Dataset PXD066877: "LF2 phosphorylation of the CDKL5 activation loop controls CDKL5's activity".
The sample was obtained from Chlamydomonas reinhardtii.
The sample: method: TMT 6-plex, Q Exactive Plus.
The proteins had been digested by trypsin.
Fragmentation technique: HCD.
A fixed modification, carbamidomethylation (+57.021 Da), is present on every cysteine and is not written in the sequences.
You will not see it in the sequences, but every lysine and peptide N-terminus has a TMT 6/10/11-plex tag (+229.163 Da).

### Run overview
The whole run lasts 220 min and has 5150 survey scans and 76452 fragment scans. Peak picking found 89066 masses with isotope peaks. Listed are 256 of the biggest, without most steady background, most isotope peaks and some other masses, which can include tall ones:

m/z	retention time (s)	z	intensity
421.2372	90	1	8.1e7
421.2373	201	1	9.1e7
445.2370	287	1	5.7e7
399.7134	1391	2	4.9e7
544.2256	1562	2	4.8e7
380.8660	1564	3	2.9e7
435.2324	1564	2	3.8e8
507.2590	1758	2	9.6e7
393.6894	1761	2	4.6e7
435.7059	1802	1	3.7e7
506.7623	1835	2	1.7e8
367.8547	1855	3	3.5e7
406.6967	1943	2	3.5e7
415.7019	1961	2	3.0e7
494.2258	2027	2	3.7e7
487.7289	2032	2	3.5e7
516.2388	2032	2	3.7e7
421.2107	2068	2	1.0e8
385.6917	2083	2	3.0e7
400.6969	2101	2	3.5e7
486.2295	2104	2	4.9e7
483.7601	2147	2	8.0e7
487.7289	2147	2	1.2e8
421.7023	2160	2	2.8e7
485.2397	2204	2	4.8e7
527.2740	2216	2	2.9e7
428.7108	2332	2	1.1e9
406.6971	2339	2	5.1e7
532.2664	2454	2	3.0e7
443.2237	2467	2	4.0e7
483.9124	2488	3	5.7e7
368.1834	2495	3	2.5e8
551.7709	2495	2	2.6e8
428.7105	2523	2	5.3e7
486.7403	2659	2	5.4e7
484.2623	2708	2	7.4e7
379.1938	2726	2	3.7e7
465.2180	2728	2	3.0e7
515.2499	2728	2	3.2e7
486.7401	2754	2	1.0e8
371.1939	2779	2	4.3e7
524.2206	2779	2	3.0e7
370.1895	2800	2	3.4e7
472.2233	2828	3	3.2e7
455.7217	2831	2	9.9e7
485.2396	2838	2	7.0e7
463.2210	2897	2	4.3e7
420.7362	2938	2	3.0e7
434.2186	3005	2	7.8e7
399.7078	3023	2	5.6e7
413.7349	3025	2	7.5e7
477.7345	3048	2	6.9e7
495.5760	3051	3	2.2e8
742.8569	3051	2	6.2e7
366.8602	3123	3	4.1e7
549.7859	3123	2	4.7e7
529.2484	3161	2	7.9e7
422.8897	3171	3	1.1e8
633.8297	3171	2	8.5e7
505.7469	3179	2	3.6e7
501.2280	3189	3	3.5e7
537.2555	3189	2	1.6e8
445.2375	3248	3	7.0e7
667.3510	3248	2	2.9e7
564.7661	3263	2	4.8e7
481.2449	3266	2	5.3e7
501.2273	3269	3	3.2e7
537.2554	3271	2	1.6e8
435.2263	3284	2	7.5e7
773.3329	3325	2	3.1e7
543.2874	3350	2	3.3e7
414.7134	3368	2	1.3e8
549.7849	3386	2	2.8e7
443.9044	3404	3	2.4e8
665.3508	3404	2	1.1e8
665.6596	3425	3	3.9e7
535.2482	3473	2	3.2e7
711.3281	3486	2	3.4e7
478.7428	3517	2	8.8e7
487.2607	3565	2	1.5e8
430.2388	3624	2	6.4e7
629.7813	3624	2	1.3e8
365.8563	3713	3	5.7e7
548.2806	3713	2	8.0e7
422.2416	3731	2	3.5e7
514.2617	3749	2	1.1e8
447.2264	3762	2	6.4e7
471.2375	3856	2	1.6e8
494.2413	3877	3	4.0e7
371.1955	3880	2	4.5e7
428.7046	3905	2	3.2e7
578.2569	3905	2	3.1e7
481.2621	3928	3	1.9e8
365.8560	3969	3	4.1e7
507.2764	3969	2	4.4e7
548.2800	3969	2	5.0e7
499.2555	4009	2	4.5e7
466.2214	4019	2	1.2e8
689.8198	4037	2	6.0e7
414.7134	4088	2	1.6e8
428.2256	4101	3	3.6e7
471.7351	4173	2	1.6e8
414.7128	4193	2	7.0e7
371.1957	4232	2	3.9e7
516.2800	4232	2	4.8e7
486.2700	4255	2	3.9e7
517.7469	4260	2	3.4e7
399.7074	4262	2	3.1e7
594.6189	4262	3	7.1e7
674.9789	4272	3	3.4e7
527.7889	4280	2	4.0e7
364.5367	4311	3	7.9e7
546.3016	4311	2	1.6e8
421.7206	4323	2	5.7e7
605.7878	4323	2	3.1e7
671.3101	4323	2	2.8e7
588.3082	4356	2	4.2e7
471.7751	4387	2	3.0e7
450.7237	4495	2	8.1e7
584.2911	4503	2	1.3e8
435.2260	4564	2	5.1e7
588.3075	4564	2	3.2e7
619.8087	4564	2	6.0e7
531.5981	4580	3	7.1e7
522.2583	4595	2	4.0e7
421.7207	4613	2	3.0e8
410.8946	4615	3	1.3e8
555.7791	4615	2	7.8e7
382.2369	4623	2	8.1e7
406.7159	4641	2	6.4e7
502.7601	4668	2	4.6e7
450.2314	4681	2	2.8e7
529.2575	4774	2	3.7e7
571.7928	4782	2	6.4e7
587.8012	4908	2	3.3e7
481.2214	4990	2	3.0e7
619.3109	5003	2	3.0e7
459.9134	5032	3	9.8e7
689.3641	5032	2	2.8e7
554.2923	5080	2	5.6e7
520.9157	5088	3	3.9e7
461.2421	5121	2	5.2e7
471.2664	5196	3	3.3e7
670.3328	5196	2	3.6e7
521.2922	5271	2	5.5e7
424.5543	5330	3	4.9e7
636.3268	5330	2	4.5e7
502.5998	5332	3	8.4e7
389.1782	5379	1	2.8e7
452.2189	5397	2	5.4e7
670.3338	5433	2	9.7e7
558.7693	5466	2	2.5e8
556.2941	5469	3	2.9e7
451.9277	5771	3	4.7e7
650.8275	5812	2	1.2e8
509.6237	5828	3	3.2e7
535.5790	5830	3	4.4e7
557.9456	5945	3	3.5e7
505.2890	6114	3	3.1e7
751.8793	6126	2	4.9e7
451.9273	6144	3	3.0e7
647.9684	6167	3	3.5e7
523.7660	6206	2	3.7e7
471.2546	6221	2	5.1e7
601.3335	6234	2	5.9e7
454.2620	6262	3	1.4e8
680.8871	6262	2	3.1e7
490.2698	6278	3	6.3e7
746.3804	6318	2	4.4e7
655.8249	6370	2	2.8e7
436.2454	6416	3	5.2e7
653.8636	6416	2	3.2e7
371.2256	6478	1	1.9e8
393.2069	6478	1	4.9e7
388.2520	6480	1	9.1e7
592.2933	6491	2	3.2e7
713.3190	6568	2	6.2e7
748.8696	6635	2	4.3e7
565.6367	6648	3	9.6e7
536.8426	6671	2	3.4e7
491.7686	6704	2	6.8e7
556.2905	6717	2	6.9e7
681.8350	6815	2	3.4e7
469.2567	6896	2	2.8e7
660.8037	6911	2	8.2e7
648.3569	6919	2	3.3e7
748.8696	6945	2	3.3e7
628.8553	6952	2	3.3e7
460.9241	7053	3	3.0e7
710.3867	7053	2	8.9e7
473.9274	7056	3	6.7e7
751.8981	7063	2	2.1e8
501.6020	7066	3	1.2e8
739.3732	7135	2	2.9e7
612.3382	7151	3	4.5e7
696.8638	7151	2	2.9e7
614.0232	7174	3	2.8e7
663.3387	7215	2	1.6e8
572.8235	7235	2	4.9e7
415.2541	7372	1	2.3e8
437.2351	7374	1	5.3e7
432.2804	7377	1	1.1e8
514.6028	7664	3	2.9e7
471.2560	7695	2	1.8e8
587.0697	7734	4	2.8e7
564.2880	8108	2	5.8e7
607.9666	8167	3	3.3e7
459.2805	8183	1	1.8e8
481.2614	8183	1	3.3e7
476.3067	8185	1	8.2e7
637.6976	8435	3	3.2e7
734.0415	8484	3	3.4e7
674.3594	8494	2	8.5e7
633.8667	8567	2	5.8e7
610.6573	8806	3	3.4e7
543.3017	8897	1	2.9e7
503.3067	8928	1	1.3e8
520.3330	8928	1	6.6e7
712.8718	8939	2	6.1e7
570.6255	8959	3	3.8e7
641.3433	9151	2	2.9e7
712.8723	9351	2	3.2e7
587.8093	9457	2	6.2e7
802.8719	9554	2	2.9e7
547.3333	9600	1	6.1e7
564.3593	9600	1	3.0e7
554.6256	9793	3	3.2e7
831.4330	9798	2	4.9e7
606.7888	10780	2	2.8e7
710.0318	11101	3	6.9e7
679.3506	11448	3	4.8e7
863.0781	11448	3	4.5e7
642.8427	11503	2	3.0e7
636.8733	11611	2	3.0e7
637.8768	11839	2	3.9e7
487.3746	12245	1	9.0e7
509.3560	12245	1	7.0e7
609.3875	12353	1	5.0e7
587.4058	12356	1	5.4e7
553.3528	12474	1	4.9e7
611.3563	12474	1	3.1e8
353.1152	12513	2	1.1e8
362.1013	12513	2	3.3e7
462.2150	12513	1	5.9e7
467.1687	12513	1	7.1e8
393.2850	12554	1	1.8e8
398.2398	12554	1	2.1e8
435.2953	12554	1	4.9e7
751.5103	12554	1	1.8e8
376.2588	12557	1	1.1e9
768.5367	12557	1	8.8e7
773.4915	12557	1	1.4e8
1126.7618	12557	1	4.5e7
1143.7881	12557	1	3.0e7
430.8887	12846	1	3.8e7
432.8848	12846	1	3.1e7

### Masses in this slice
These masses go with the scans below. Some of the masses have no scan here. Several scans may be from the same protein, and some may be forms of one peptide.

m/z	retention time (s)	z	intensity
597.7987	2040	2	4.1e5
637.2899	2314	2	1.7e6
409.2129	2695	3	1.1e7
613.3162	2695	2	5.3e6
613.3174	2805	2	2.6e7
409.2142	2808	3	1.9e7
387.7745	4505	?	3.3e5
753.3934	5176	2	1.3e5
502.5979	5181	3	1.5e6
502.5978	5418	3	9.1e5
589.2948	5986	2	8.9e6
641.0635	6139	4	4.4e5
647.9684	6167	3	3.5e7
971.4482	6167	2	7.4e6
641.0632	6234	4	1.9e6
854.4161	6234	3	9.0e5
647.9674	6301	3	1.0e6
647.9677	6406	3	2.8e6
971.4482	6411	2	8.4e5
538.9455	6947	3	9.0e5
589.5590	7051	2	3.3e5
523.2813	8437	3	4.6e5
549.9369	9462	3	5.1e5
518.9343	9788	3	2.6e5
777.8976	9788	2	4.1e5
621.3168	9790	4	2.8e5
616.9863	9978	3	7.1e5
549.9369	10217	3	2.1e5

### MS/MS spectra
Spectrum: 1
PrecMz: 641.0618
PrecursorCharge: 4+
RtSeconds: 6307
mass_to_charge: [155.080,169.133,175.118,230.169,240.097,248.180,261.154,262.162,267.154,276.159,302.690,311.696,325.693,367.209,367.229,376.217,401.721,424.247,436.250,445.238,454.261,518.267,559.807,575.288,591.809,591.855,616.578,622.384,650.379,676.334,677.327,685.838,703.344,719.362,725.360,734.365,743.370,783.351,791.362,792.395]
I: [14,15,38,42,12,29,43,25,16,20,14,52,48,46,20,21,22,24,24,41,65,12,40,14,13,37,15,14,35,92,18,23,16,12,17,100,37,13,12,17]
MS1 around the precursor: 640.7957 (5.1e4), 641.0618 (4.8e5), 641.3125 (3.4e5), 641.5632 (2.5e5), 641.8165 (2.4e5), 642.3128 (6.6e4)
Fragment annotation:
ion	m/z
y1	175.118
y4	518.267
y6	676.334
y7	791.362
y14 2+	743.370
b1	367.229
b2	454.261
b3 2+	276.159
b4	650.379
b4 2+	325.693
b5 2+	376.217
y13-H2O 2+	685.838
y14-H2O 2+	734.365
b2-H2O	436.250
b3-H2O 2+	267.154
b5-H2O 2+	367.209
a4	622.384
int PG	155.080
whole tag	230.169
Possible sequences:
* HSPVTS[Phospho]SAPGPLRSSN[Deamidated]GTSQQR, probability 70%
* other, probability 30%

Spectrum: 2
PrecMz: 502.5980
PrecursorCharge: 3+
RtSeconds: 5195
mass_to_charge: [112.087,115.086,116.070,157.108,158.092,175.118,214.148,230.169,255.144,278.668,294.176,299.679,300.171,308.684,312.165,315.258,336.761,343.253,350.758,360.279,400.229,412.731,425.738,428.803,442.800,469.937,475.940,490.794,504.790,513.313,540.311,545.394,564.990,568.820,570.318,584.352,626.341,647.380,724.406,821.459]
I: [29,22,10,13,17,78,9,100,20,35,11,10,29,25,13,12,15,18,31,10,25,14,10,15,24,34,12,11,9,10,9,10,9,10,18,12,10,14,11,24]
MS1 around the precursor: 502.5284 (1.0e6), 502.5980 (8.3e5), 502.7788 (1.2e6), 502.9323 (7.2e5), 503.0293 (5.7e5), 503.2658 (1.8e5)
Fragment annotation:
ion	m/z
y1	175.118
y4	400.229
y5	513.313
y6	584.352
b4 2+	294.176
y1-H2O	157.108
y1-NH3	158.092
y2-NH3	255.144
y3-NH3	312.165
y9-H3PO4	821.459
b4-NH3	570.318
b7-H3PO4 2+	412.731
b9-H3PO4 2+	504.790
b10-H3PO4 2+	540.311
b11-H3PO4 2+	568.820
precursor-H3PO4 3+	469.937
imm R-NH3	112.087
whole tag	230.169
Possible sequences:
* GGSRPGT[Phospho]AIAGPR, probability 99%

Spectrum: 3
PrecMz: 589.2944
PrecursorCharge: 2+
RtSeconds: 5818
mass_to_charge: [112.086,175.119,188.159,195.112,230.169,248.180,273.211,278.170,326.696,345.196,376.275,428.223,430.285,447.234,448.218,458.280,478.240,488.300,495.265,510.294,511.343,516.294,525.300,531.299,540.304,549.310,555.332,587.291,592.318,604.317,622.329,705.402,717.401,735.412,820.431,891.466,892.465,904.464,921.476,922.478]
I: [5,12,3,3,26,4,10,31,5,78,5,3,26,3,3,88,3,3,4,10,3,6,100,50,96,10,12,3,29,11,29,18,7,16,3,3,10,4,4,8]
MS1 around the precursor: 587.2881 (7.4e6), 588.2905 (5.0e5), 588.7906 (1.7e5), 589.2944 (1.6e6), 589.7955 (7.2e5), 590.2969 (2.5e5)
Fragment annotation:
ion	m/z
y1	175.119
b1	345.196
b2	458.280
b3	555.332
y4-H3PO4	428.223
y6-H3PO4	622.329
y7-H3PO4	735.412
a2	430.285
precursor-H3PO4 2+	540.304
int PP	195.112
imm R-NH3	112.086
whole tag	230.169
Possible sequences:
* DIPPPSS[Phospho]R, probability 55%
* DIPPPS[Phospho]SR, probability 45%
The fragments leave the site open.

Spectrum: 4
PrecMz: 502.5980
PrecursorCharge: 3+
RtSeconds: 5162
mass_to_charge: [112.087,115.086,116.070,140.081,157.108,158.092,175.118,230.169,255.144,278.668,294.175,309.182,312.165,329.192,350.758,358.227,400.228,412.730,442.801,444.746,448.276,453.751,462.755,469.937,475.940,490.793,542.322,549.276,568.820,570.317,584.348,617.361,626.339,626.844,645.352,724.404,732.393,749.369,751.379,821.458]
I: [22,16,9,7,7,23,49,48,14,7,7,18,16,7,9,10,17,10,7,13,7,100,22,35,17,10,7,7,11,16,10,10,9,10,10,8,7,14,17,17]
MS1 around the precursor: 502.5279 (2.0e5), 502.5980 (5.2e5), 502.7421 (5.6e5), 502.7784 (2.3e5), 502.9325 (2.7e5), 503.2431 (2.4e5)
The same precursor as scan 2. Shared peaks include that scan's b4 2+, y1, y4 and y6.
Fragment annotation:
ion	m/z
y1	175.118
y3	329.192
y4	400.228
y6	584.348
b4 2+	294.175
y1-H2O	157.108
y1-NH3	158.092
y2-NH3	255.144
y3-NH3	312.165
y9-H3PO4	821.458
b4-NH3	570.317
b7-H3PO4 2+	412.730
b11-H3PO4 2+	568.820
precursor-H3PO4 3+	469.937
imm R-NH3	112.087
whole tag	230.169
Possible sequences:
* GGSRPGT[Phospho]AIAGPR, probability 99%

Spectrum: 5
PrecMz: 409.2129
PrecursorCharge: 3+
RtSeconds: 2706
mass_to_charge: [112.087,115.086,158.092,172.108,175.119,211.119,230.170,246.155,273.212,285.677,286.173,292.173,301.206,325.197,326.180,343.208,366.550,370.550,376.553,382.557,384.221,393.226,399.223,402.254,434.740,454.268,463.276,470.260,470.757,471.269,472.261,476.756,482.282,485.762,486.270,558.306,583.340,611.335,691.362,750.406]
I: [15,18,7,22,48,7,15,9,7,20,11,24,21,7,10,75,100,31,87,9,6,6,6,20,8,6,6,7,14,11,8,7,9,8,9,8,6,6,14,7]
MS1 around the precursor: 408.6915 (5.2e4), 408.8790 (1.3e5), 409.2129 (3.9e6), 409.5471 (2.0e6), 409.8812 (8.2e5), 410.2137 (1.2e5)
Fragment annotation:
ion	m/z
y1	175.119
y2	246.155
y3	343.208
y3 2+	172.108
y5 2+	285.677
b1	301.206
b2	402.254
y1-NH3	158.092
y3-H2O	325.197
y3-NH3	326.180
y4-NH3	482.282
b4-H3PO4	558.306
b6-H3PO4 2+	393.226
a1	273.212
precursor-H3PO4 3+	376.553
imm R-NH3	112.087
whole tag	230.170
Possible sequences:
* ATSS[Phospho]ARPAR, probability 65%
* ATS[Phospho]SARPAR, probability 35%
The fragments leave the site open.

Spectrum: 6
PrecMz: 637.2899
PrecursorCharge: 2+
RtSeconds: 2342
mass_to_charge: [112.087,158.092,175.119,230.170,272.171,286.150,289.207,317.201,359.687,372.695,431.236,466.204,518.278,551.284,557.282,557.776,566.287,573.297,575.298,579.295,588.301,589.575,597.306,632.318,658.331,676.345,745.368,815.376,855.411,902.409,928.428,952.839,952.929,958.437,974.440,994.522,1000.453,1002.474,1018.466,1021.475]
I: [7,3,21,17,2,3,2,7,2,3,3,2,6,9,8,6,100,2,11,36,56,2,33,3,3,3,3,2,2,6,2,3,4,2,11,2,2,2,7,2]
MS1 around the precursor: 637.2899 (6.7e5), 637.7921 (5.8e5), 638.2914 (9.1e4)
Fragment annotation:
ion	m/z
y1	175.119
y3	431.236
b1	317.201
b3	518.278
b4	575.298
b5	676.345
y1-NH3	158.092
y2-NH3	286.150
b4-H2O	557.282
b5-H2O	658.331
b6-H3PO4	745.368
a1	289.207
precursor-H3PO4 2+	588.301
imm R-NH3	112.087
whole tag	230.170
Possible sequences:
* SSNGTS[Phospho]QQR, probability 98%

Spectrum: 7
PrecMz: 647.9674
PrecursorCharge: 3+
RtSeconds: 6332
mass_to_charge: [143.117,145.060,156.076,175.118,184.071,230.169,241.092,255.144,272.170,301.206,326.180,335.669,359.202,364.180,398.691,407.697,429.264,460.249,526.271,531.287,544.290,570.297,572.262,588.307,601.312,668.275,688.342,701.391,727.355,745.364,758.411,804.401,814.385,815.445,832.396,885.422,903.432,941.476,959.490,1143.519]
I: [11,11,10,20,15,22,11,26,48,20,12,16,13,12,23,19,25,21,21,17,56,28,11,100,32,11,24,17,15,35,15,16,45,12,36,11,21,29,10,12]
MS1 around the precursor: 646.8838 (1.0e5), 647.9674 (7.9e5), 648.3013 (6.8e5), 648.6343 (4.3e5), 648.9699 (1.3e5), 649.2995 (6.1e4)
Fragment annotation:
ion	m/z
y1	175.118
y2	272.170
y3	359.202
y4	460.249
y5	531.287
y6	588.307
y7	701.391
y8	758.411
y11	959.490
b1	301.206
b2	429.264
b3	544.290
b4	601.312
y2-NH3	255.144
y6-H2O	570.297
y11-H2O	941.476
b6-H3PO4	727.355
b7-H3PO4	814.385
b8-H3PO4	885.422
b12-H3PO4	1143.519
int GS	145.060
whole tag	230.169
Possible sequences:
* AQN[Deamidated]GS[Phospho]GSAGSGGLGATSPR, probability 90%

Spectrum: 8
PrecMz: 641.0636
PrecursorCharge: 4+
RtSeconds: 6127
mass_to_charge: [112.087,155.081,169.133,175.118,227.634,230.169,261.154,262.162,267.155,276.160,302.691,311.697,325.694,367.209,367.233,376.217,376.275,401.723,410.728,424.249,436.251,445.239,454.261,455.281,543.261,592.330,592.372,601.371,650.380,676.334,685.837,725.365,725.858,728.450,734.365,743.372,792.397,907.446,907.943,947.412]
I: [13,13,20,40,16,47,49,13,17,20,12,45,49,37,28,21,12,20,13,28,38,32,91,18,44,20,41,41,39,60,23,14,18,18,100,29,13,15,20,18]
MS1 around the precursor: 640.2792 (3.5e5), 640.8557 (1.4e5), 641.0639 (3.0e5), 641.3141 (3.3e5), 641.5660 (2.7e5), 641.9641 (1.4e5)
Fragment annotation:
ion	m/z
y1	175.118
y6	676.334
y14 2+	743.372
b2	454.261
b2 2+	227.634
b3 2+	276.160
b4	650.380
b4 2+	325.694
b5 2+	376.217
y9-H2O	947.412
y13-H2O 2+	685.837
y14-H2O 2+	734.365
y18-H3PO4 2+	907.446
b2-H2O	436.251
b3-H2O 2+	267.155
b5-H2O 2+	367.209
b6-H2O 2+	410.728
int PG	155.081
imm R-NH3	112.087
whole tag	230.169
y18-H3PO4 2+ 13C	907.943
Possible sequences:
* HSPVTSS[Phospho]APGPLRSSN[Deamidated]GTSQQR, probability 65%
* other, probability 35%

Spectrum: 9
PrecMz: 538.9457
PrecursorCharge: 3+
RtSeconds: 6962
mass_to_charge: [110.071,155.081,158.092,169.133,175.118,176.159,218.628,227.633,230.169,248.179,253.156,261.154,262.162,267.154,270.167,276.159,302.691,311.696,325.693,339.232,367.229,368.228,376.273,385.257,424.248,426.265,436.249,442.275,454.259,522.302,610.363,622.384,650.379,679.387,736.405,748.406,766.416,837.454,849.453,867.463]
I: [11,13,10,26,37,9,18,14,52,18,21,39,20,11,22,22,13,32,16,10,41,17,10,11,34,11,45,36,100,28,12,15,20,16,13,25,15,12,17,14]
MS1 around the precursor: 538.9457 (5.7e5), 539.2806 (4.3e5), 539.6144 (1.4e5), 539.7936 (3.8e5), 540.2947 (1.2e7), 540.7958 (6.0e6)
Fragment annotation:
ion	m/z
y1	175.118
y3	385.257
y4	442.275
y5 2+	270.167
y6	610.363
b1	367.229
b2	454.259
b2 2+	227.633
b3 2+	276.159
b4	650.379
b4 2+	325.693
y1-NH3	158.092
y3-NH3	368.228
y5-NH3	522.302
y7-H3PO4	679.387
y8-H3PO4	766.416
y9-H3PO4	867.463
b2-H2O	436.249
b2-H2O 2+	218.628
b3-H2O 2+	267.154
a1	339.232
a2	426.265
a4	622.384
int PG	155.081
imm H	110.071
whole tag	230.169
Possible sequences:
* HSPVTSS[Phospho]APGPLR, probability 90%
* HSPVTS[Phospho]SAPGPLR, probability 10%
The fragments leave the site open.

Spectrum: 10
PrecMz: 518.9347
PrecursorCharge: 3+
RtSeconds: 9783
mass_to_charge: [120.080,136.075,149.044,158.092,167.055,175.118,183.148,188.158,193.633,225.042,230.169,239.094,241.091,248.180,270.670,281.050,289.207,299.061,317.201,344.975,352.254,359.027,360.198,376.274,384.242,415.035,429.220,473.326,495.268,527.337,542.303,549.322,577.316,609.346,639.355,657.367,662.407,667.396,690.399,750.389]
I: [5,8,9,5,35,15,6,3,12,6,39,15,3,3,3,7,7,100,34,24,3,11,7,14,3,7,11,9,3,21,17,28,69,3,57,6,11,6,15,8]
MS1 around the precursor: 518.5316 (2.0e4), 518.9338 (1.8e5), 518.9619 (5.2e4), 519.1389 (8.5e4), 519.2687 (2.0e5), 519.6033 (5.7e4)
Fragment annotation:
ion	m/z
y1	175.118
y3	360.198
b1	317.201
b3	577.316
b4	690.399
y1-NH3	158.092
y4-H3PO4	429.220
y5-H3PO4	542.303
y6-H3PO4	639.355
a1	289.207
a3	549.322
a4	662.407
imm Y	136.075
whole tag	230.169
Possible sequences:
* SPYLQPLS[Phospho]GQR, probability 99%

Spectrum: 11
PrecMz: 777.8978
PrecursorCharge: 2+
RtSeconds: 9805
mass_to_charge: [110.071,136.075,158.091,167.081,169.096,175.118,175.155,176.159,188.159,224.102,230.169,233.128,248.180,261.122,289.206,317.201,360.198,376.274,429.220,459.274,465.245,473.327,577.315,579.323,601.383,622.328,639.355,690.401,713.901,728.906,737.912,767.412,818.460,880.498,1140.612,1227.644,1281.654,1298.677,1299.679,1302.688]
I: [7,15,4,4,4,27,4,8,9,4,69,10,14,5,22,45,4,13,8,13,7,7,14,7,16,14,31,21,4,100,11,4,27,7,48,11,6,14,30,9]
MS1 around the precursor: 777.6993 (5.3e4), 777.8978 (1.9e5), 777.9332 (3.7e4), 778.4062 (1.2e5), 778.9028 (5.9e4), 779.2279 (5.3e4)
Same neutral mass as scan 10, at another charge and at about the same time. Recurring here: that scan's b1, b3, b4, y1 and y3.
Fragment annotation:
ion	m/z
y1	175.118
y3	360.198
b1	317.201
b3	577.315
b4	690.401
b5	818.460
y1-NH3	158.091
y4-H3PO4	429.220
y6-H3PO4	639.355
y7-H3PO4	767.412
y8-H3PO4	880.498
y10-H3PO4	1140.612
a1	289.206
precursor-H3PO4 2+	728.906
int PY-CO	233.128
int PY	261.122
imm Y	136.075
whole tag	230.169
Possible sequences:
* SPYLQPLS[Phospho]GQR, probability 99%

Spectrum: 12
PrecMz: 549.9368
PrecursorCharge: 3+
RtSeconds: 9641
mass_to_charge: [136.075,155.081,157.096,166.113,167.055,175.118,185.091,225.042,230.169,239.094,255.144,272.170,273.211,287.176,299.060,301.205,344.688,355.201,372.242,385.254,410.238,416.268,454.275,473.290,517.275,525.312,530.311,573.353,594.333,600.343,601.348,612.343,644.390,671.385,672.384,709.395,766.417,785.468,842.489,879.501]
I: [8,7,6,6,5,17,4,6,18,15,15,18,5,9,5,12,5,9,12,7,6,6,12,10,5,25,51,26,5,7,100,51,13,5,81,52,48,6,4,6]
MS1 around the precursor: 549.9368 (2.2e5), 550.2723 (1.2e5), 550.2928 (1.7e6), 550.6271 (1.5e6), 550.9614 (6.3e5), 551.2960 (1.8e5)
Fragment annotation:
ion	m/z
y1	175.118
y2 2+	166.113
y4 2+	287.176
y5 2+	344.688
b2	416.268
precursor-H3PO4 3+	517.275
imm Y	136.075
whole tag	230.169
Possible sequences:
* SVY[Phospho]SVDDLERR, probability 45%
* SVYS[Phospho]VDDLERR, probability 40%
* other, probability 15%
The fragments leave the site open.

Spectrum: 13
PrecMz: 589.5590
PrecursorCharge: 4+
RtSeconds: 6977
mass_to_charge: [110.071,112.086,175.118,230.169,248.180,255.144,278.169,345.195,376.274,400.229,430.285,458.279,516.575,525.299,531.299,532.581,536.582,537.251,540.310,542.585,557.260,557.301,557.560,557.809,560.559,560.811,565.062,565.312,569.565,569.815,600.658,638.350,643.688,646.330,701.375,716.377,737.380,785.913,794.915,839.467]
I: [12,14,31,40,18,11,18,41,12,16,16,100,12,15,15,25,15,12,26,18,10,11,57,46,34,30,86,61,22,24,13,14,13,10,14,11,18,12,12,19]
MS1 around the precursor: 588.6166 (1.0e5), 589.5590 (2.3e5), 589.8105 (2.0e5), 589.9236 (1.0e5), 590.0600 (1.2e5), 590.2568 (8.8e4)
Fragment annotation:
ion	m/z
y1	175.118
y4	400.229
y9	839.467
b1	345.195
b2	458.279
y2-NH3	255.144
b8-H3PO4 2+	531.299
a2	430.285
precursor-H3PO4 4+	565.062
imm R-NH3	112.086
whole tag	230.169
precursor-H3PO4 4+ 13C	565.312
Possible sequences:
* DIPPPSS[Phospho]RGGSRPGTAIAGPR, probability 40%
* DIPPPS[Phospho]SRGGSRPGTAIAGPR, probability 25%
* DIPPPSSRGGS[Phospho]RPGTAIAGPR, probability 25%
The fragments leave the site open.

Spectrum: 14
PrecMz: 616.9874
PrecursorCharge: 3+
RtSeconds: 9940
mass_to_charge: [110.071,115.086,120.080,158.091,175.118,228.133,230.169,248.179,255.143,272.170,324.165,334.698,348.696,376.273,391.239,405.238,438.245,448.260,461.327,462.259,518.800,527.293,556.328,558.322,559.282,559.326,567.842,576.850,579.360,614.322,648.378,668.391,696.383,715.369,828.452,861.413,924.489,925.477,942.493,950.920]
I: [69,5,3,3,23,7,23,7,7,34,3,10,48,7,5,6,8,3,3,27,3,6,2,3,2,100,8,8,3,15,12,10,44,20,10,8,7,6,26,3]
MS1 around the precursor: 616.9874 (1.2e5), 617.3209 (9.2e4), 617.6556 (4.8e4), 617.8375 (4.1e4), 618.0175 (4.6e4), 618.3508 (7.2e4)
Fragment annotation:
ion	m/z
y1	175.118
y2	272.170
b3	559.326
b4	696.383
b4 2+	348.696
b5 2+	405.238
b6 2+	462.259
b7 2+	518.800
y1-NH3	158.091
y2-NH3	255.143
y5-H3PO4	527.293
y6-H3PO4	614.322
y7-H3PO4	715.369
y8-H3PO4	828.452
y9-H3PO4	942.493
a4	668.391
int IN	228.133
imm H	110.071
whole tag	230.169
Possible sequences:
* TLDHINLTSSVS[Phospho]PR, probability 80%
* TLDHINLTSS[Phospho]VSPR, probability 15%
The fragments leave the site open.

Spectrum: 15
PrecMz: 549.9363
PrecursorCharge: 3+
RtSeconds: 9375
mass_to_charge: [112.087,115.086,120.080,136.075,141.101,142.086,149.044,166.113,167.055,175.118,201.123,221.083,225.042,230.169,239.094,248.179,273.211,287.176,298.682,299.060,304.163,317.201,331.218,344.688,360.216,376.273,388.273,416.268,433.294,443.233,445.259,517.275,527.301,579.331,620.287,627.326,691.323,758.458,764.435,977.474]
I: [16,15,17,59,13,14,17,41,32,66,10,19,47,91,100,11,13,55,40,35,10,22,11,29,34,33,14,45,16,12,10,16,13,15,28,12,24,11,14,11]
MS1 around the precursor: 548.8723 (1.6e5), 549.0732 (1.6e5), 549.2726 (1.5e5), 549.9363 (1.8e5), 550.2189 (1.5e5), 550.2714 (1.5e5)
Fragment annotation:
ion	m/z
y1	175.118
y2	331.218
y2 2+	166.113
y4 2+	287.176
y5 2+	344.688
b1	317.201
b2	416.268
b3	579.331
y3-NH3	443.233
b7-H3PO4	977.474
a2	388.273
precursor-H3PO4 3+	517.275
imm R-NH3	112.087
imm Y	136.075
whole tag	230.169
Possible sequences:
* SVYS[Phospho]VDDLERR, probability 99%

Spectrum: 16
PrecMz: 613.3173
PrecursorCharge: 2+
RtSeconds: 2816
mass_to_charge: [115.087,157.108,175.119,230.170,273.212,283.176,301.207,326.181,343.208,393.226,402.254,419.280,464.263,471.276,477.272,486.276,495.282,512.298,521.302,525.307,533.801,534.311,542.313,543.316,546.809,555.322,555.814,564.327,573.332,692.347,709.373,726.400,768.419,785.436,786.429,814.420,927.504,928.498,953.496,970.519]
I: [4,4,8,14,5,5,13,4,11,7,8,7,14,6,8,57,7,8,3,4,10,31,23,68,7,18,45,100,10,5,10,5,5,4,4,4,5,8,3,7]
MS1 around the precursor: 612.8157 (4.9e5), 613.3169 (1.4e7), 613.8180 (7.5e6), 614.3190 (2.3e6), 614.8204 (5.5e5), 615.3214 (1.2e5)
Fragment annotation:
ion	m/z
y1	175.119
y3	343.208
b1	301.207
b2	402.254
y1-H2O	157.108
y3-NH3	326.181
y7-H3PO4	726.400
b3-H3PO4	471.276
b6-H3PO4	785.436
b6-H3PO4 2+	393.226
b8-H3PO4 2+	477.272
a1	273.212
precursor-H3PO4 2+	564.327
whole tag	230.170
Possible sequences:
* ATS[Phospho]SARPAR, probability 55%
* ATSS[Phospho]ARPAR, probability 45%
The fragments leave the site open.

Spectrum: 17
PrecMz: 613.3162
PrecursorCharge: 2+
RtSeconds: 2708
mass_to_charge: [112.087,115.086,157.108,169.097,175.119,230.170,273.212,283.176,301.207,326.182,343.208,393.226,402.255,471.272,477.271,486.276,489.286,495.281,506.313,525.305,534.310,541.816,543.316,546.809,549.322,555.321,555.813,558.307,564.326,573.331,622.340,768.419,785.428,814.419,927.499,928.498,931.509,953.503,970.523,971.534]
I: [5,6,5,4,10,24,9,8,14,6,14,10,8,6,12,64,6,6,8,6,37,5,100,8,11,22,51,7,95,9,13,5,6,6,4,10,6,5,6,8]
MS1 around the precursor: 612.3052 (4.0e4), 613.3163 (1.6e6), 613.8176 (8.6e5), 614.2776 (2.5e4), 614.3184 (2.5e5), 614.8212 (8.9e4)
Fragment annotation:
ion	m/z
y1	175.119
y3	343.208
b1	301.207
b2	402.255
b3	489.286
y1-H2O	157.108
y3-NH3	326.182
b3-H2O	471.272
b4-H3PO4	558.307
b6-H3PO4 2+	393.226
b8-H3PO4 2+	477.271
a1	273.212
precursor-H3PO4 2+	564.326
imm R-NH3	112.087
whole tag	230.170
Possible sequences:
* ATSS[Phospho]ARPAR, probability 95%

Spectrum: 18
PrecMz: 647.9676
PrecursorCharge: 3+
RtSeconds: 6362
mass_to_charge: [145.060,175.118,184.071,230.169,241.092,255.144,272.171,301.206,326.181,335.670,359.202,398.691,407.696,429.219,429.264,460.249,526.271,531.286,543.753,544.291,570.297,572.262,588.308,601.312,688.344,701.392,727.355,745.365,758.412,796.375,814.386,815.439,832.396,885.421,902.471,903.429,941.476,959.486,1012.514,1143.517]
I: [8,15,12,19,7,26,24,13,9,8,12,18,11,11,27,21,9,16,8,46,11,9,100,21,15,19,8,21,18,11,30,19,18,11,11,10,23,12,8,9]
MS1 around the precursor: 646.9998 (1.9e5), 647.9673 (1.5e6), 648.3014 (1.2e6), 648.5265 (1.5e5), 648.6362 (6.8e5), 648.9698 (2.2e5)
Same precursor as scan 7. Recurring here: scan 7's y2, y3, y4, y5, y6, y7, y8 and y11.
Fragment annotation:
ion	m/z
y1	175.118
y2	272.171
y3	359.202
y4	460.249
y5	531.286
y6	588.308
y7	701.392
y8	758.412
y9	815.439
y10	902.471
y11	959.486
b1	301.206
b2	429.264
b3	544.291
b4	601.312
y2-NH3	255.144
y6-H2O	570.297
y11-H2O	941.476
y12-H2O	1012.514
b6-H3PO4	727.355
b7-H3PO4	814.386
b8-H3PO4	885.421
b12-H3PO4	1143.517
int GS	145.060
whole tag	230.169
Possible sequences:
* AQN[Deamidated]GS[Phospho]GSAGSGGLGATSPR, probability 90%

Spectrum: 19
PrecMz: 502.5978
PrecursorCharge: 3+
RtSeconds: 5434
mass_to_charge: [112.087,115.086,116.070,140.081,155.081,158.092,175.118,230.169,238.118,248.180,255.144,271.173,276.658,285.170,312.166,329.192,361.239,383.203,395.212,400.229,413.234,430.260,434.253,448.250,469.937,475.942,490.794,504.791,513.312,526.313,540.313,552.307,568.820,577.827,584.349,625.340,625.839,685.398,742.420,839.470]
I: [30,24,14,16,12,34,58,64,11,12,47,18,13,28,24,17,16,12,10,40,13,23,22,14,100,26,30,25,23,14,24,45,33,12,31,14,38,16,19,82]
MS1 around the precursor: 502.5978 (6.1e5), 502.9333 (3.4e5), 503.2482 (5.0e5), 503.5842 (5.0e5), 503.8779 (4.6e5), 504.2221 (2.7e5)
The same precursor as scan 2, but 4 min later. A modification may sit on another residue here, which would move the fragments between the two sites. Recurring here: that scan's y1, y4, y5 and y6.
Fragment annotation:
ion	m/z
y1	175.118
y3	329.192
y4	400.229
y5	513.312
y6	584.349
y7	685.398
y8	742.420
y9	839.470
y1-NH3	158.092
y2-NH3	255.144
y3-NH3	312.166
y4-NH3	383.203
b3-H3PO4	413.234
b4-H3PO4 2+	285.170
b8-H3PO4 2+	448.250
b9-H3PO4 2+	504.791
b10-H3PO4 2+	540.313
b11-H3PO4 2+	568.820
precursor-H3PO4 3+	469.937
int PG	155.081
imm R-NH3	112.087
whole tag	230.169
Possible sequences:
* GGS[Phospho]RPGTAIAGPR, probability 99%

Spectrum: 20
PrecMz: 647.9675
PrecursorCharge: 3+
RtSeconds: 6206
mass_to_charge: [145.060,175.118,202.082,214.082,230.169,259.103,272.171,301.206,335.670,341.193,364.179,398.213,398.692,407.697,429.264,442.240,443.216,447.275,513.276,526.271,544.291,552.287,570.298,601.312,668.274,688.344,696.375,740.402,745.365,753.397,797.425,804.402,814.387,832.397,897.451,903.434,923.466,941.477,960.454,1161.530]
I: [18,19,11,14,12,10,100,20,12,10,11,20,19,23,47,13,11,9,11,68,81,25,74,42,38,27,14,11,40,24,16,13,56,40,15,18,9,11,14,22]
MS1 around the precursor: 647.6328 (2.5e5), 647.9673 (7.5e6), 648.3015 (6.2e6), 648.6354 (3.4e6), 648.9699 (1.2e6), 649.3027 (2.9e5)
The same precursor as scan 18, but 3 min earlier. A modification may sit on another residue here, which would move the fragments between the two sites. Recurring here: scan 18's b1, b2, b3, b4, y1 and y2.
Fragment annotation:
ion	m/z
y1	175.118
y2	272.171
y6	668.274
b1	301.206
b2	429.264
b3	544.291
b4	601.312
b5	688.344
b6	745.365
b7	832.397
b8	903.434
b9	960.454
b12	1161.530
y3-H3PO4	341.193
y4-H3PO4	442.240
y5-H3PO4	513.276
y6-H3PO4	570.298
y8-H3PO4	740.402
y9-H3PO4	797.425
y11-H3PO4	941.477
b7-H2O	814.387
a7	804.402
int GS	145.060
int GSG	202.082
int GSGG	259.103
whole tag	230.169
Possible sequences:
* AQN[Deamidated]GSGSAGSGGLGATS[Phospho]PR, probability 90%

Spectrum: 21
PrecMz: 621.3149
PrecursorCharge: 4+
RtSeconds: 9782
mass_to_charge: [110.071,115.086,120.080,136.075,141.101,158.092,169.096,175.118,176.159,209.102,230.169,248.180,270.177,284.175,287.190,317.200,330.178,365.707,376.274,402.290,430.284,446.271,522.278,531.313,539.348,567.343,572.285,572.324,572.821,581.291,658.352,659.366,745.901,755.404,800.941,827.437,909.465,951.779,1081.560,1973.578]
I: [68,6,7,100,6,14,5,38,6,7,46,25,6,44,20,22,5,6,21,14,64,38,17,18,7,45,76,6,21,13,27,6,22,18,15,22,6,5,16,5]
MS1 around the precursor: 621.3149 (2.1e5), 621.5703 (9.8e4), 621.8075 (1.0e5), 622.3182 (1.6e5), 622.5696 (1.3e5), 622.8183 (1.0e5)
Fragment annotation:
ion	m/z
y1	175.118
y4	446.271
y6	658.352
y7	755.404
y11	1081.560
b1	317.200
b2	430.284
b3	567.343
b3 2+	284.175
b4 2+	365.707
y1-NH3	158.092
y3-NH3	330.178
y15-H3PO4 2+	745.901
y16-H3PO4 2+	827.437
a2	402.290
a3	539.348
int AP-CO	141.101
int AP	169.096
int PPDVTA	581.291
imm H	110.071
imm Y	136.075
whole tag	230.169
Possible sequences:
* SIHYYALS[Phospho]RPGTAPPDVTAR at M+1, probability 85%
* other, probability 15%

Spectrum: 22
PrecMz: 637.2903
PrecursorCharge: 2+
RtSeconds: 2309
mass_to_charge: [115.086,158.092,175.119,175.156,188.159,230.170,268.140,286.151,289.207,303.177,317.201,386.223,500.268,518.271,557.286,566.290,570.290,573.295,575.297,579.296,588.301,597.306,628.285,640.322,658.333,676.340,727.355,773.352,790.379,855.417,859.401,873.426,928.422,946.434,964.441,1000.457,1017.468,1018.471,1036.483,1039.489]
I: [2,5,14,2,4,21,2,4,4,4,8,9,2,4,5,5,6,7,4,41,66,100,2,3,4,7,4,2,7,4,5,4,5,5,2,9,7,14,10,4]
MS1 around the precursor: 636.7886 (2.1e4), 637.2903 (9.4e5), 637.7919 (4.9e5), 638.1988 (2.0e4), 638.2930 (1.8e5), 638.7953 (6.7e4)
Fragment annotation:
ion	m/z
y1	175.119
y2	303.177
y4	518.271
y6	676.340
y7	790.379
b1	317.201
y1-NH3	158.092
y2-NH3	286.151
y7-NH3	773.352
y8-H3PO4	859.401
b2-H3PO4	386.223
b3-H3PO4	500.268
b4-H3PO4	557.286
b5-H3PO4	658.333
b7-H3PO4	873.426
a1	289.207
precursor-H3PO4 2+	588.301
precursor-H2O 2+	628.285
whole tag	230.170
Possible sequences:
* SS[Phospho]NGTSQQR, probability 98%

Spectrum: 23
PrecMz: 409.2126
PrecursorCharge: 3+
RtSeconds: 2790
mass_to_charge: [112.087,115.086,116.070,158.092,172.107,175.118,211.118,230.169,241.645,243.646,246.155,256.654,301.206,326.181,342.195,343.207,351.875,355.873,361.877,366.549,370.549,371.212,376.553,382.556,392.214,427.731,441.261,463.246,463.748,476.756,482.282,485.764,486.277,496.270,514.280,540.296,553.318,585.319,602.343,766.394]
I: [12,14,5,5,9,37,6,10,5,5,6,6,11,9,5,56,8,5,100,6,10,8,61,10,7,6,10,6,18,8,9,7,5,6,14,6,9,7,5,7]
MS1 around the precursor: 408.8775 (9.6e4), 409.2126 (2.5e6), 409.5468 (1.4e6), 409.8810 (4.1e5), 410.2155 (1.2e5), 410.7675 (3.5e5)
Fragment annotation:
ion	m/z
y1	175.118
y2	246.155
y3	343.207
y3 2+	172.107
b1	301.206
y1-NH3	158.092
y3-NH3	326.181
y4-NH3	482.282
y4-NH3 2+	241.645
y5-NH3	553.318
precursor-H3PO4 3+	376.553
imm R-NH3	112.087
whole tag	230.169
Possible sequences:
* AT[Phospho]SSARPAR, probability 45%
* ATS[Phospho]SARPAR, probability 30%
* ATSS[Phospho]ARPAR, probability 20%
The fragments leave the site open.

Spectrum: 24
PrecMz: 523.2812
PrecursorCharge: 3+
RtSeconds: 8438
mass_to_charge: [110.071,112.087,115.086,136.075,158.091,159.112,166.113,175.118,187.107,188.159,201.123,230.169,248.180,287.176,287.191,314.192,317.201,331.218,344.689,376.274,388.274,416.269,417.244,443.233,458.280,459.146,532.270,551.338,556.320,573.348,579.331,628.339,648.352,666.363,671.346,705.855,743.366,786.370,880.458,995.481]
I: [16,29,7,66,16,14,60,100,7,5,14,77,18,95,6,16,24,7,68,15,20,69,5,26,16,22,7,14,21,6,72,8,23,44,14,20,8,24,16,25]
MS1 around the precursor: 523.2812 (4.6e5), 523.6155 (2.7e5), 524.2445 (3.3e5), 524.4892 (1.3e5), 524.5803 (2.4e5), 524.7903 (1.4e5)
Compared with scan 15, the neutral mass is about 79.97 Da lighter. The peaks in common include scan 15's b1, b2, b3, y1, y2, y2 2+, y4 2+ and y5 2+.
Fragment annotation:
ion	m/z
y1	175.118
y2	331.218
y2 2+	166.113
y4	573.348
y4 2+	287.176
y5 2+	344.689
b1	317.201
b2	416.269
b3	579.331
b4	666.363
b6	880.458
b7	995.481
y1-NH3	158.091
y2-NH3	314.192
y3-NH3	443.233
y4-NH3	556.320
y5-NH3	671.346
y6-NH3	786.370
b4-H2O	648.352
a2	388.274
a3	551.338
int SV-CO	159.112
int SV	187.107
imm R-NH3	112.087
imm Y	136.075
whole tag	230.169
Possible sequences:
* SVYSVDDLERR, probability 99%

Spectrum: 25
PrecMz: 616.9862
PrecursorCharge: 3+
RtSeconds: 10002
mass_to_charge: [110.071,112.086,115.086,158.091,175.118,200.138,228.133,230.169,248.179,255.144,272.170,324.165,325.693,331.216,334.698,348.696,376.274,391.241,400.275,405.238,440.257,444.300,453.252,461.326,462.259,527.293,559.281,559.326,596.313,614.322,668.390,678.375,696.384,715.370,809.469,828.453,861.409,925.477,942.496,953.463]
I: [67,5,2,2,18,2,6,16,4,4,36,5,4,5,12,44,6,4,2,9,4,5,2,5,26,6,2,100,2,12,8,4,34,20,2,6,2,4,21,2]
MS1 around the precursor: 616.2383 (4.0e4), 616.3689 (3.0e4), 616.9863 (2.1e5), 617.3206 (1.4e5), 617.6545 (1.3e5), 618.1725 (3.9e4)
Fragment annotation:
ion	m/z
y1	175.118
y2	272.170
b1	331.216
b2	444.300
b3	559.326
b4	696.384
b4 2+	348.696
b5	809.469
b5 2+	405.238
b6 2+	462.259
y1-NH3	158.091
y2-NH3	255.144
y4-H3PO4	440.257
y5-H3PO4	527.293
y6-H3PO4	614.322
y7-H3PO4	715.370
y8-H3PO4	828.453
y9-H3PO4	942.496
b4-H2O	678.375
b6-H2O 2+	453.252
a4	668.390
int IN-CO	200.138
int IN	228.133
imm H	110.071
imm R-NH3	112.086
whole tag	230.169
Possible sequences:
* TLDHINLTSSVS[Phospho]PR, probability 95%

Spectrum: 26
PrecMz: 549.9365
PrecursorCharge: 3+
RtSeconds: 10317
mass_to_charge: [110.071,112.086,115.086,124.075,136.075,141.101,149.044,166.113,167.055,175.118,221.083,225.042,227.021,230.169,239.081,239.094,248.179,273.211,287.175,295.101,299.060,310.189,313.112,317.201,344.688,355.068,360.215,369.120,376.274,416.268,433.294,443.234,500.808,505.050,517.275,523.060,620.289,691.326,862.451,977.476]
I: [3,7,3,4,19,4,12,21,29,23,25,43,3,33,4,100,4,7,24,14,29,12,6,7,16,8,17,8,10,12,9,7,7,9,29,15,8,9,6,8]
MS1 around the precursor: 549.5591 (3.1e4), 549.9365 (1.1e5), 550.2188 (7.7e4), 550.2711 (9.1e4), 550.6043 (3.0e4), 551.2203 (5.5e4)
Same precursor as scan 15, but 16 min later. Shared peaks include that scan's b1, b2, y1, y2 2+, y4 2+ and y5 2+.
Fragment annotation:
ion	m/z
y1	175.118
y2 2+	166.113
y4 2+	287.175
y5 2+	344.688
b1	317.201
b2	416.268
y3-NH3	443.234
b6-H3PO4	862.451
b7-H3PO4	977.476
precursor-H3PO4 3+	517.275
imm R-NH3	112.086
imm Y	136.075
whole tag	230.169
Possible sequences:
* SVYS[Phospho]VDDLERR, probability 98%

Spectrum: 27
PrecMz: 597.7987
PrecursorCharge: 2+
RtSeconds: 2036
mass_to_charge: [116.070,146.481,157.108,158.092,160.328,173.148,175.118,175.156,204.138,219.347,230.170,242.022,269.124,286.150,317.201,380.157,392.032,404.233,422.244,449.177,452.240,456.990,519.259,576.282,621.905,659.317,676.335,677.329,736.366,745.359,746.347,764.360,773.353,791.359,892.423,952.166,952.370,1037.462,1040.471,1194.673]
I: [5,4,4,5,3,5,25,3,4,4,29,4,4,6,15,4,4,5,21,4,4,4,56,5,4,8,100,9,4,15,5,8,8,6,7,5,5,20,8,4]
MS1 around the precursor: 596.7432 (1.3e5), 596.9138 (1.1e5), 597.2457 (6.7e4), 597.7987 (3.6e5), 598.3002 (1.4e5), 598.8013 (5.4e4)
Compared with scan 22, the neutral mass is about 78.98 Da lighter. Recurring here: scan 22's b1, y1 and y6.
Fragment annotation:
ion	m/z
y1	175.118
y6	676.335
y7	791.359
b1	317.201
b2	404.233
b3	519.259
b4	576.282
b5	677.329
b6	764.360
b7	892.423
y1-H2O	157.108
y1-NH3	158.092
y2-NH3	286.150
y7-H2O	773.353
b5-H2O	659.317
b6-H2O	746.347
a6	736.366
whole tag	230.170
Possible sequences:
* SSN[Deamidated]GTSQQR, probability 99%

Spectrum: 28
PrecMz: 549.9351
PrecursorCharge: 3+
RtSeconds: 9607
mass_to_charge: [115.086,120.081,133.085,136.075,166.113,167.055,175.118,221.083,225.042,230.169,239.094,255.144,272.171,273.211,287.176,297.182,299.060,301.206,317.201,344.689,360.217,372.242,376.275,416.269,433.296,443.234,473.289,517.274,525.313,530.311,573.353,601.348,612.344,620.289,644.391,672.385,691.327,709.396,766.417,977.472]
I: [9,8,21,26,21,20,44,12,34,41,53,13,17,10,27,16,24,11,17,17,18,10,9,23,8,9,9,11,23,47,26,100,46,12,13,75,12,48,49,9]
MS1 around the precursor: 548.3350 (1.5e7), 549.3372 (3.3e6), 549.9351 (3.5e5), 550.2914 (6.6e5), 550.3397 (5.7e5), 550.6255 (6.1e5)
Same precursor as scan 15, but 4 min later. Shared peaks include that scan's b1, b2, y1, y2 2+, y4 2+ and y5 2+.
Fragment annotation:
ion	m/z
y1	175.118
y2 2+	166.113
y4 2+	287.176
y5 2+	344.689
b1	317.201
b2	416.269
y3-NH3	443.234
b7-H3PO4	977.472
precursor-H3PO4 3+	517.274
imm Y	136.075
whole tag	230.169
Possible sequences:
* SVYS[Phospho]VDDLERR, probability 90%
* SVY[Phospho]SVDDLERR, probability 5%
The fragments leave the site open.

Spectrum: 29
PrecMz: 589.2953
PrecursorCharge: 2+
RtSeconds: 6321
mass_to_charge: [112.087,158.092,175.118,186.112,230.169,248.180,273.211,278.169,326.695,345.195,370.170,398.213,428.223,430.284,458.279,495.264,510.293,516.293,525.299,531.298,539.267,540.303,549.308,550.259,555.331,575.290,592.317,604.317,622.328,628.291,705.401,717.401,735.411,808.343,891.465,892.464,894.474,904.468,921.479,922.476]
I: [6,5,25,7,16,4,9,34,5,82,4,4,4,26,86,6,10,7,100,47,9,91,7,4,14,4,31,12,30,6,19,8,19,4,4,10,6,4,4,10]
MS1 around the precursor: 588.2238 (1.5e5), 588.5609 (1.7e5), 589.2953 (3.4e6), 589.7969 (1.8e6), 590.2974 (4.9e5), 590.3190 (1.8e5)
Fragment annotation:
ion	m/z
y1	175.118
b1	345.195
b2	458.279
b3	555.331
y1-NH3	158.092
y4-H3PO4	428.223
y6-H3PO4	622.328
y7-H3PO4	735.411
a2	430.284
precursor-H3PO4 2+	540.303
imm R-NH3	112.087
whole tag	230.169
Possible sequences:
* DIPPPSS[Phospho]R, probability 65%
* DIPPPS[Phospho]SR, probability 35%
The fragments leave the site open.

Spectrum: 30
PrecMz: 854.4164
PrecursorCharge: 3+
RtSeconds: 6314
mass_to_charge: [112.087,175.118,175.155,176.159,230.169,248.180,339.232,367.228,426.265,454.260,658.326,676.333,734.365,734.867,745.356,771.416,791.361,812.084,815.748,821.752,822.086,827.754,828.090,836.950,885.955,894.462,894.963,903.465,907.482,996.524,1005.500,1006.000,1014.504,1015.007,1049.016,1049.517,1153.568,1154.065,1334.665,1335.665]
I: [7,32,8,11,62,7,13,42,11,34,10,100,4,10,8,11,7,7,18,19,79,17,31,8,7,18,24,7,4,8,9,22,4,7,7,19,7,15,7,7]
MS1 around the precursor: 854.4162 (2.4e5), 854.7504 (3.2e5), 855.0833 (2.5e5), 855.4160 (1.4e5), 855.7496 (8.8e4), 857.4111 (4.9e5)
Compared with scan 9, the neutral mass is about 946.41 Da heavier. Shared peaks include that scan's b1, b2 and y1.
Fragment annotation:
ion	m/z
y1	175.118
y6	676.333
y7	791.361
b1	367.228
b2	454.260
b8	996.524
y6-H2O	658.326
y14-H3PO4 2+	734.365
y20-H3PO4 2+	1005.500
y21-H3PO4 2+	1049.016
b7-H2O	907.482
b15-H3PO4 2+	836.950
b16-H3PO4 2+	894.462
a1	339.232
a2	426.265
precursor-H3PO4 3+	821.752
imm R-NH3	112.087
whole tag	230.169
b16-H3PO4 2+ 13C	894.963
Possible sequences:
* HSPVTSSAPGPLRS[Phospho]SN[Deamidated]GTSQQR, probability 75%
* other, probability 25%

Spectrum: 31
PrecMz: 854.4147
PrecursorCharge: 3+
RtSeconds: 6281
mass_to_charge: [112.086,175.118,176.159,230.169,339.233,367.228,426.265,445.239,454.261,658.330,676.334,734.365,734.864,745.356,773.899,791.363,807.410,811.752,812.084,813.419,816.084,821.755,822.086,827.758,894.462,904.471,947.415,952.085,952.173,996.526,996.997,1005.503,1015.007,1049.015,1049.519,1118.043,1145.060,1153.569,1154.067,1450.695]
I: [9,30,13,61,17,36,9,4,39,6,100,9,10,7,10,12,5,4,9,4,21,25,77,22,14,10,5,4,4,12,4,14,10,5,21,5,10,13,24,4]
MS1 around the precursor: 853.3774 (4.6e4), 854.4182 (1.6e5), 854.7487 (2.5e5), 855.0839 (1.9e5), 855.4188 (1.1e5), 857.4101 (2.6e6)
Fragment annotation:
ion	m/z
y1	175.118
y6	676.334
y7	791.363
b1	367.228
b2	454.261
b8	996.526
y6-H2O	658.330
y9-H3PO4	947.415
y14-H3PO4 2+	734.365
y20-H3PO4 2+	1005.503
y21-H3PO4 2+	1049.015
b16-H3PO4 2+	894.462
a1	339.233
a2	426.265
precursor-H3PO4 3+	821.755
imm R-NH3	112.086
whole tag	230.169
y14-H3PO4 2+ 13C	734.864
Possible sequences:
* HSPVTSSAPGPLRS[Phospho]SN[Deamidated]GTSQQR, probability 45%
* other, probability 55%

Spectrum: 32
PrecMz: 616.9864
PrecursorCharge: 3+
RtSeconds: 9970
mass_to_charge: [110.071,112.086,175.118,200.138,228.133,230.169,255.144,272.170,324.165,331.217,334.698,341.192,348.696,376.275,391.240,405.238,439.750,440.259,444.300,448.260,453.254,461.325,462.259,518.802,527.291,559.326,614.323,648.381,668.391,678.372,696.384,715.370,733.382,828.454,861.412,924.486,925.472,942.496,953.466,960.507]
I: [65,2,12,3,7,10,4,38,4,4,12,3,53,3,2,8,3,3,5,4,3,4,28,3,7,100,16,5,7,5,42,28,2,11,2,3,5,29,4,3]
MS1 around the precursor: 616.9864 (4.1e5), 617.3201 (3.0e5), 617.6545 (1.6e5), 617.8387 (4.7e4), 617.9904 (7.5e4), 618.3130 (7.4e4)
Same precursor as scan 25. The peaks in common include scan 25's b2, b3, b4, b4 2+, b5 2+, b6 2+, y1 and y2.
Fragment annotation:
ion	m/z
y1	175.118
y2	272.170
b1	331.217
b2	444.300
b3	559.326
b4	696.384
b4 2+	348.696
b5 2+	405.238
b6 2+	462.259
b7 2+	518.802
y2-NH3	255.144
y3-H3PO4	341.192
y4-H3PO4	440.259
y5-H3PO4	527.291
y6-H3PO4	614.323
y7-H3PO4	715.370
y8-H3PO4	828.454
y9-H3PO4	942.496
b4-H2O	678.372
b6-H2O 2+	453.254
a4	668.391
int IN-CO	200.138
int IN	228.133
imm H	110.071
imm R-NH3	112.086
whole tag	230.169
Possible sequences:
* TLDHINLTSSVS[Phospho]PR, probability 98%

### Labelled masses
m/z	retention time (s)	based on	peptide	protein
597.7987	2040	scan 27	SSN[Deamidated]GTSQQR	Uncharacterized protein (A0A2K3D1R4)
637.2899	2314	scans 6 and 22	SS[Phospho]NGTSQQR	Uncharacterized protein (A0A2K3D1R4)
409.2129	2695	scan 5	ATSS[Phospho]ARPAR (site uncertain)	Uncharacterized protein (A0A2K3D1R4)
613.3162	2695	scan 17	ATSS[Phospho]ARPAR	Uncharacterized protein (A0A2K3D1R4)
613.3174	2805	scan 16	ATS[Phospho]SARPAR (site uncertain)	Uncharacterized protein (A0A2K3D1R4)
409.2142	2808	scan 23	AT[Phospho]SSARPAR (site uncertain)	Uncharacterized protein (A0A2K3D1R4)
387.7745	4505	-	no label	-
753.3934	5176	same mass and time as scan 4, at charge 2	GGSRPGT[Phospho]AIAGPR	Uncharacterized protein (A0A2K3D1R4)
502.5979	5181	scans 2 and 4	GGSRPGT[Phospho]AIAGPR	Uncharacterized protein (A0A2K3D1R4)
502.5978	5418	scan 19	GGS[Phospho]RPGTAIAGPR	Uncharacterized protein (A0A2K3D1R4)
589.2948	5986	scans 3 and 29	DIPPPSS[Phospho]R (site uncertain)	Uncharacterized protein (A0A2K3D1R4)
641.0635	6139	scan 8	HSPVTSS[Phospho]APGPLRSSN[Deamidated]GTSQQR (uncertain)	Uncharacterized protein (A0A2K3D1R4), if the peptide is right
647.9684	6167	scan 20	AQN[Deamidated]GSGSAGSGGLGATS[Phospho]PR	Uncharacterized protein (A0A2K3D1R4)
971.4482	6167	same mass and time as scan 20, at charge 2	AQN[Deamidated]GSGSAGSGGLGATS[Phospho]PR	Uncharacterized protein (A0A2K3D1R4)
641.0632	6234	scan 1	HSPVTS[Phospho]SAPGPLRSSN[Deamidated]GTSQQR (uncertain)	Uncharacterized protein (A0A2K3D1R4), if the peptide is right
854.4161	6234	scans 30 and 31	HSPVTSSAPGPLRS[Phospho]SN[Deamidated]GTSQQR (uncertain)	Uncharacterized protein (A0A2K3D1R4), if the peptide is right
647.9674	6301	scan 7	AQN[Deamidated]GS[Phospho]GSAGSGGLGATSPR	Uncharacterized protein (A0A2K3D1R4)
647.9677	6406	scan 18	AQN[Deamidated]GS[Phospho]GSAGSGGLGATSPR	Uncharacterized protein (A0A2K3D1R4)
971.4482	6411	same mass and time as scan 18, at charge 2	AQN[Deamidated]GS[Phospho]GSAGSGGLGATSPR	Uncharacterized protein (A0A2K3D1R4)
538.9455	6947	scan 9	HSPVTSS[Phospho]APGPLR (site uncertain)	Uncharacterized protein (A0A2K3D1R4)
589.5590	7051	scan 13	DIPPPSS[Phospho]RGGSRPGTAIAGPR (site uncertain)	Uncharacterized protein (A0A2K3D1R4)
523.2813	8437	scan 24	SVYSVDDLERR	Uncharacterized protein (A0A2K3D1R4)
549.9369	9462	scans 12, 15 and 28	SVYS[Phospho]VDDLERR	Uncharacterized protein (A0A2K3D1R4)
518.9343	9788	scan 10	SPYLQPLS[Phospho]GQR	Uncharacterized protein (A0A2K3D1R4)
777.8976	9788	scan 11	SPYLQPLS[Phospho]GQR	Uncharacterized protein (A0A2K3D1R4)
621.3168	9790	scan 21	SIHYYALS[Phospho]RPGTAPPDVTAR at M+1	Uncharacterized protein (A0A2K3D1R4)
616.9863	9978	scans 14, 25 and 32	TLDHINLTSSVS[Phospho]PR	Uncharacterized protein (A0A2K3D1R4)
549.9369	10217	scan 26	SVYS[Phospho]VDDLERR	Uncharacterized protein (A0A2K3D1R4)

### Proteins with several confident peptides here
- Scans 2, 3, 4, 5, 6, 7, 9, 10, 11, 12, 13, 14, 15, 16, 17, 18, 19, 20, 21, 22, 23, 24, 25, 26, 27, 28, 29 and 32: 11 peptides of Uncharacterized protein (CHLRE_12g484900v5, A0A2K3D1R4). These scans cover residues 115-148, 170-180, 215-256 and 265-304 of its 547 residues. Scans 1, 8, 30 and 31 may belong here too.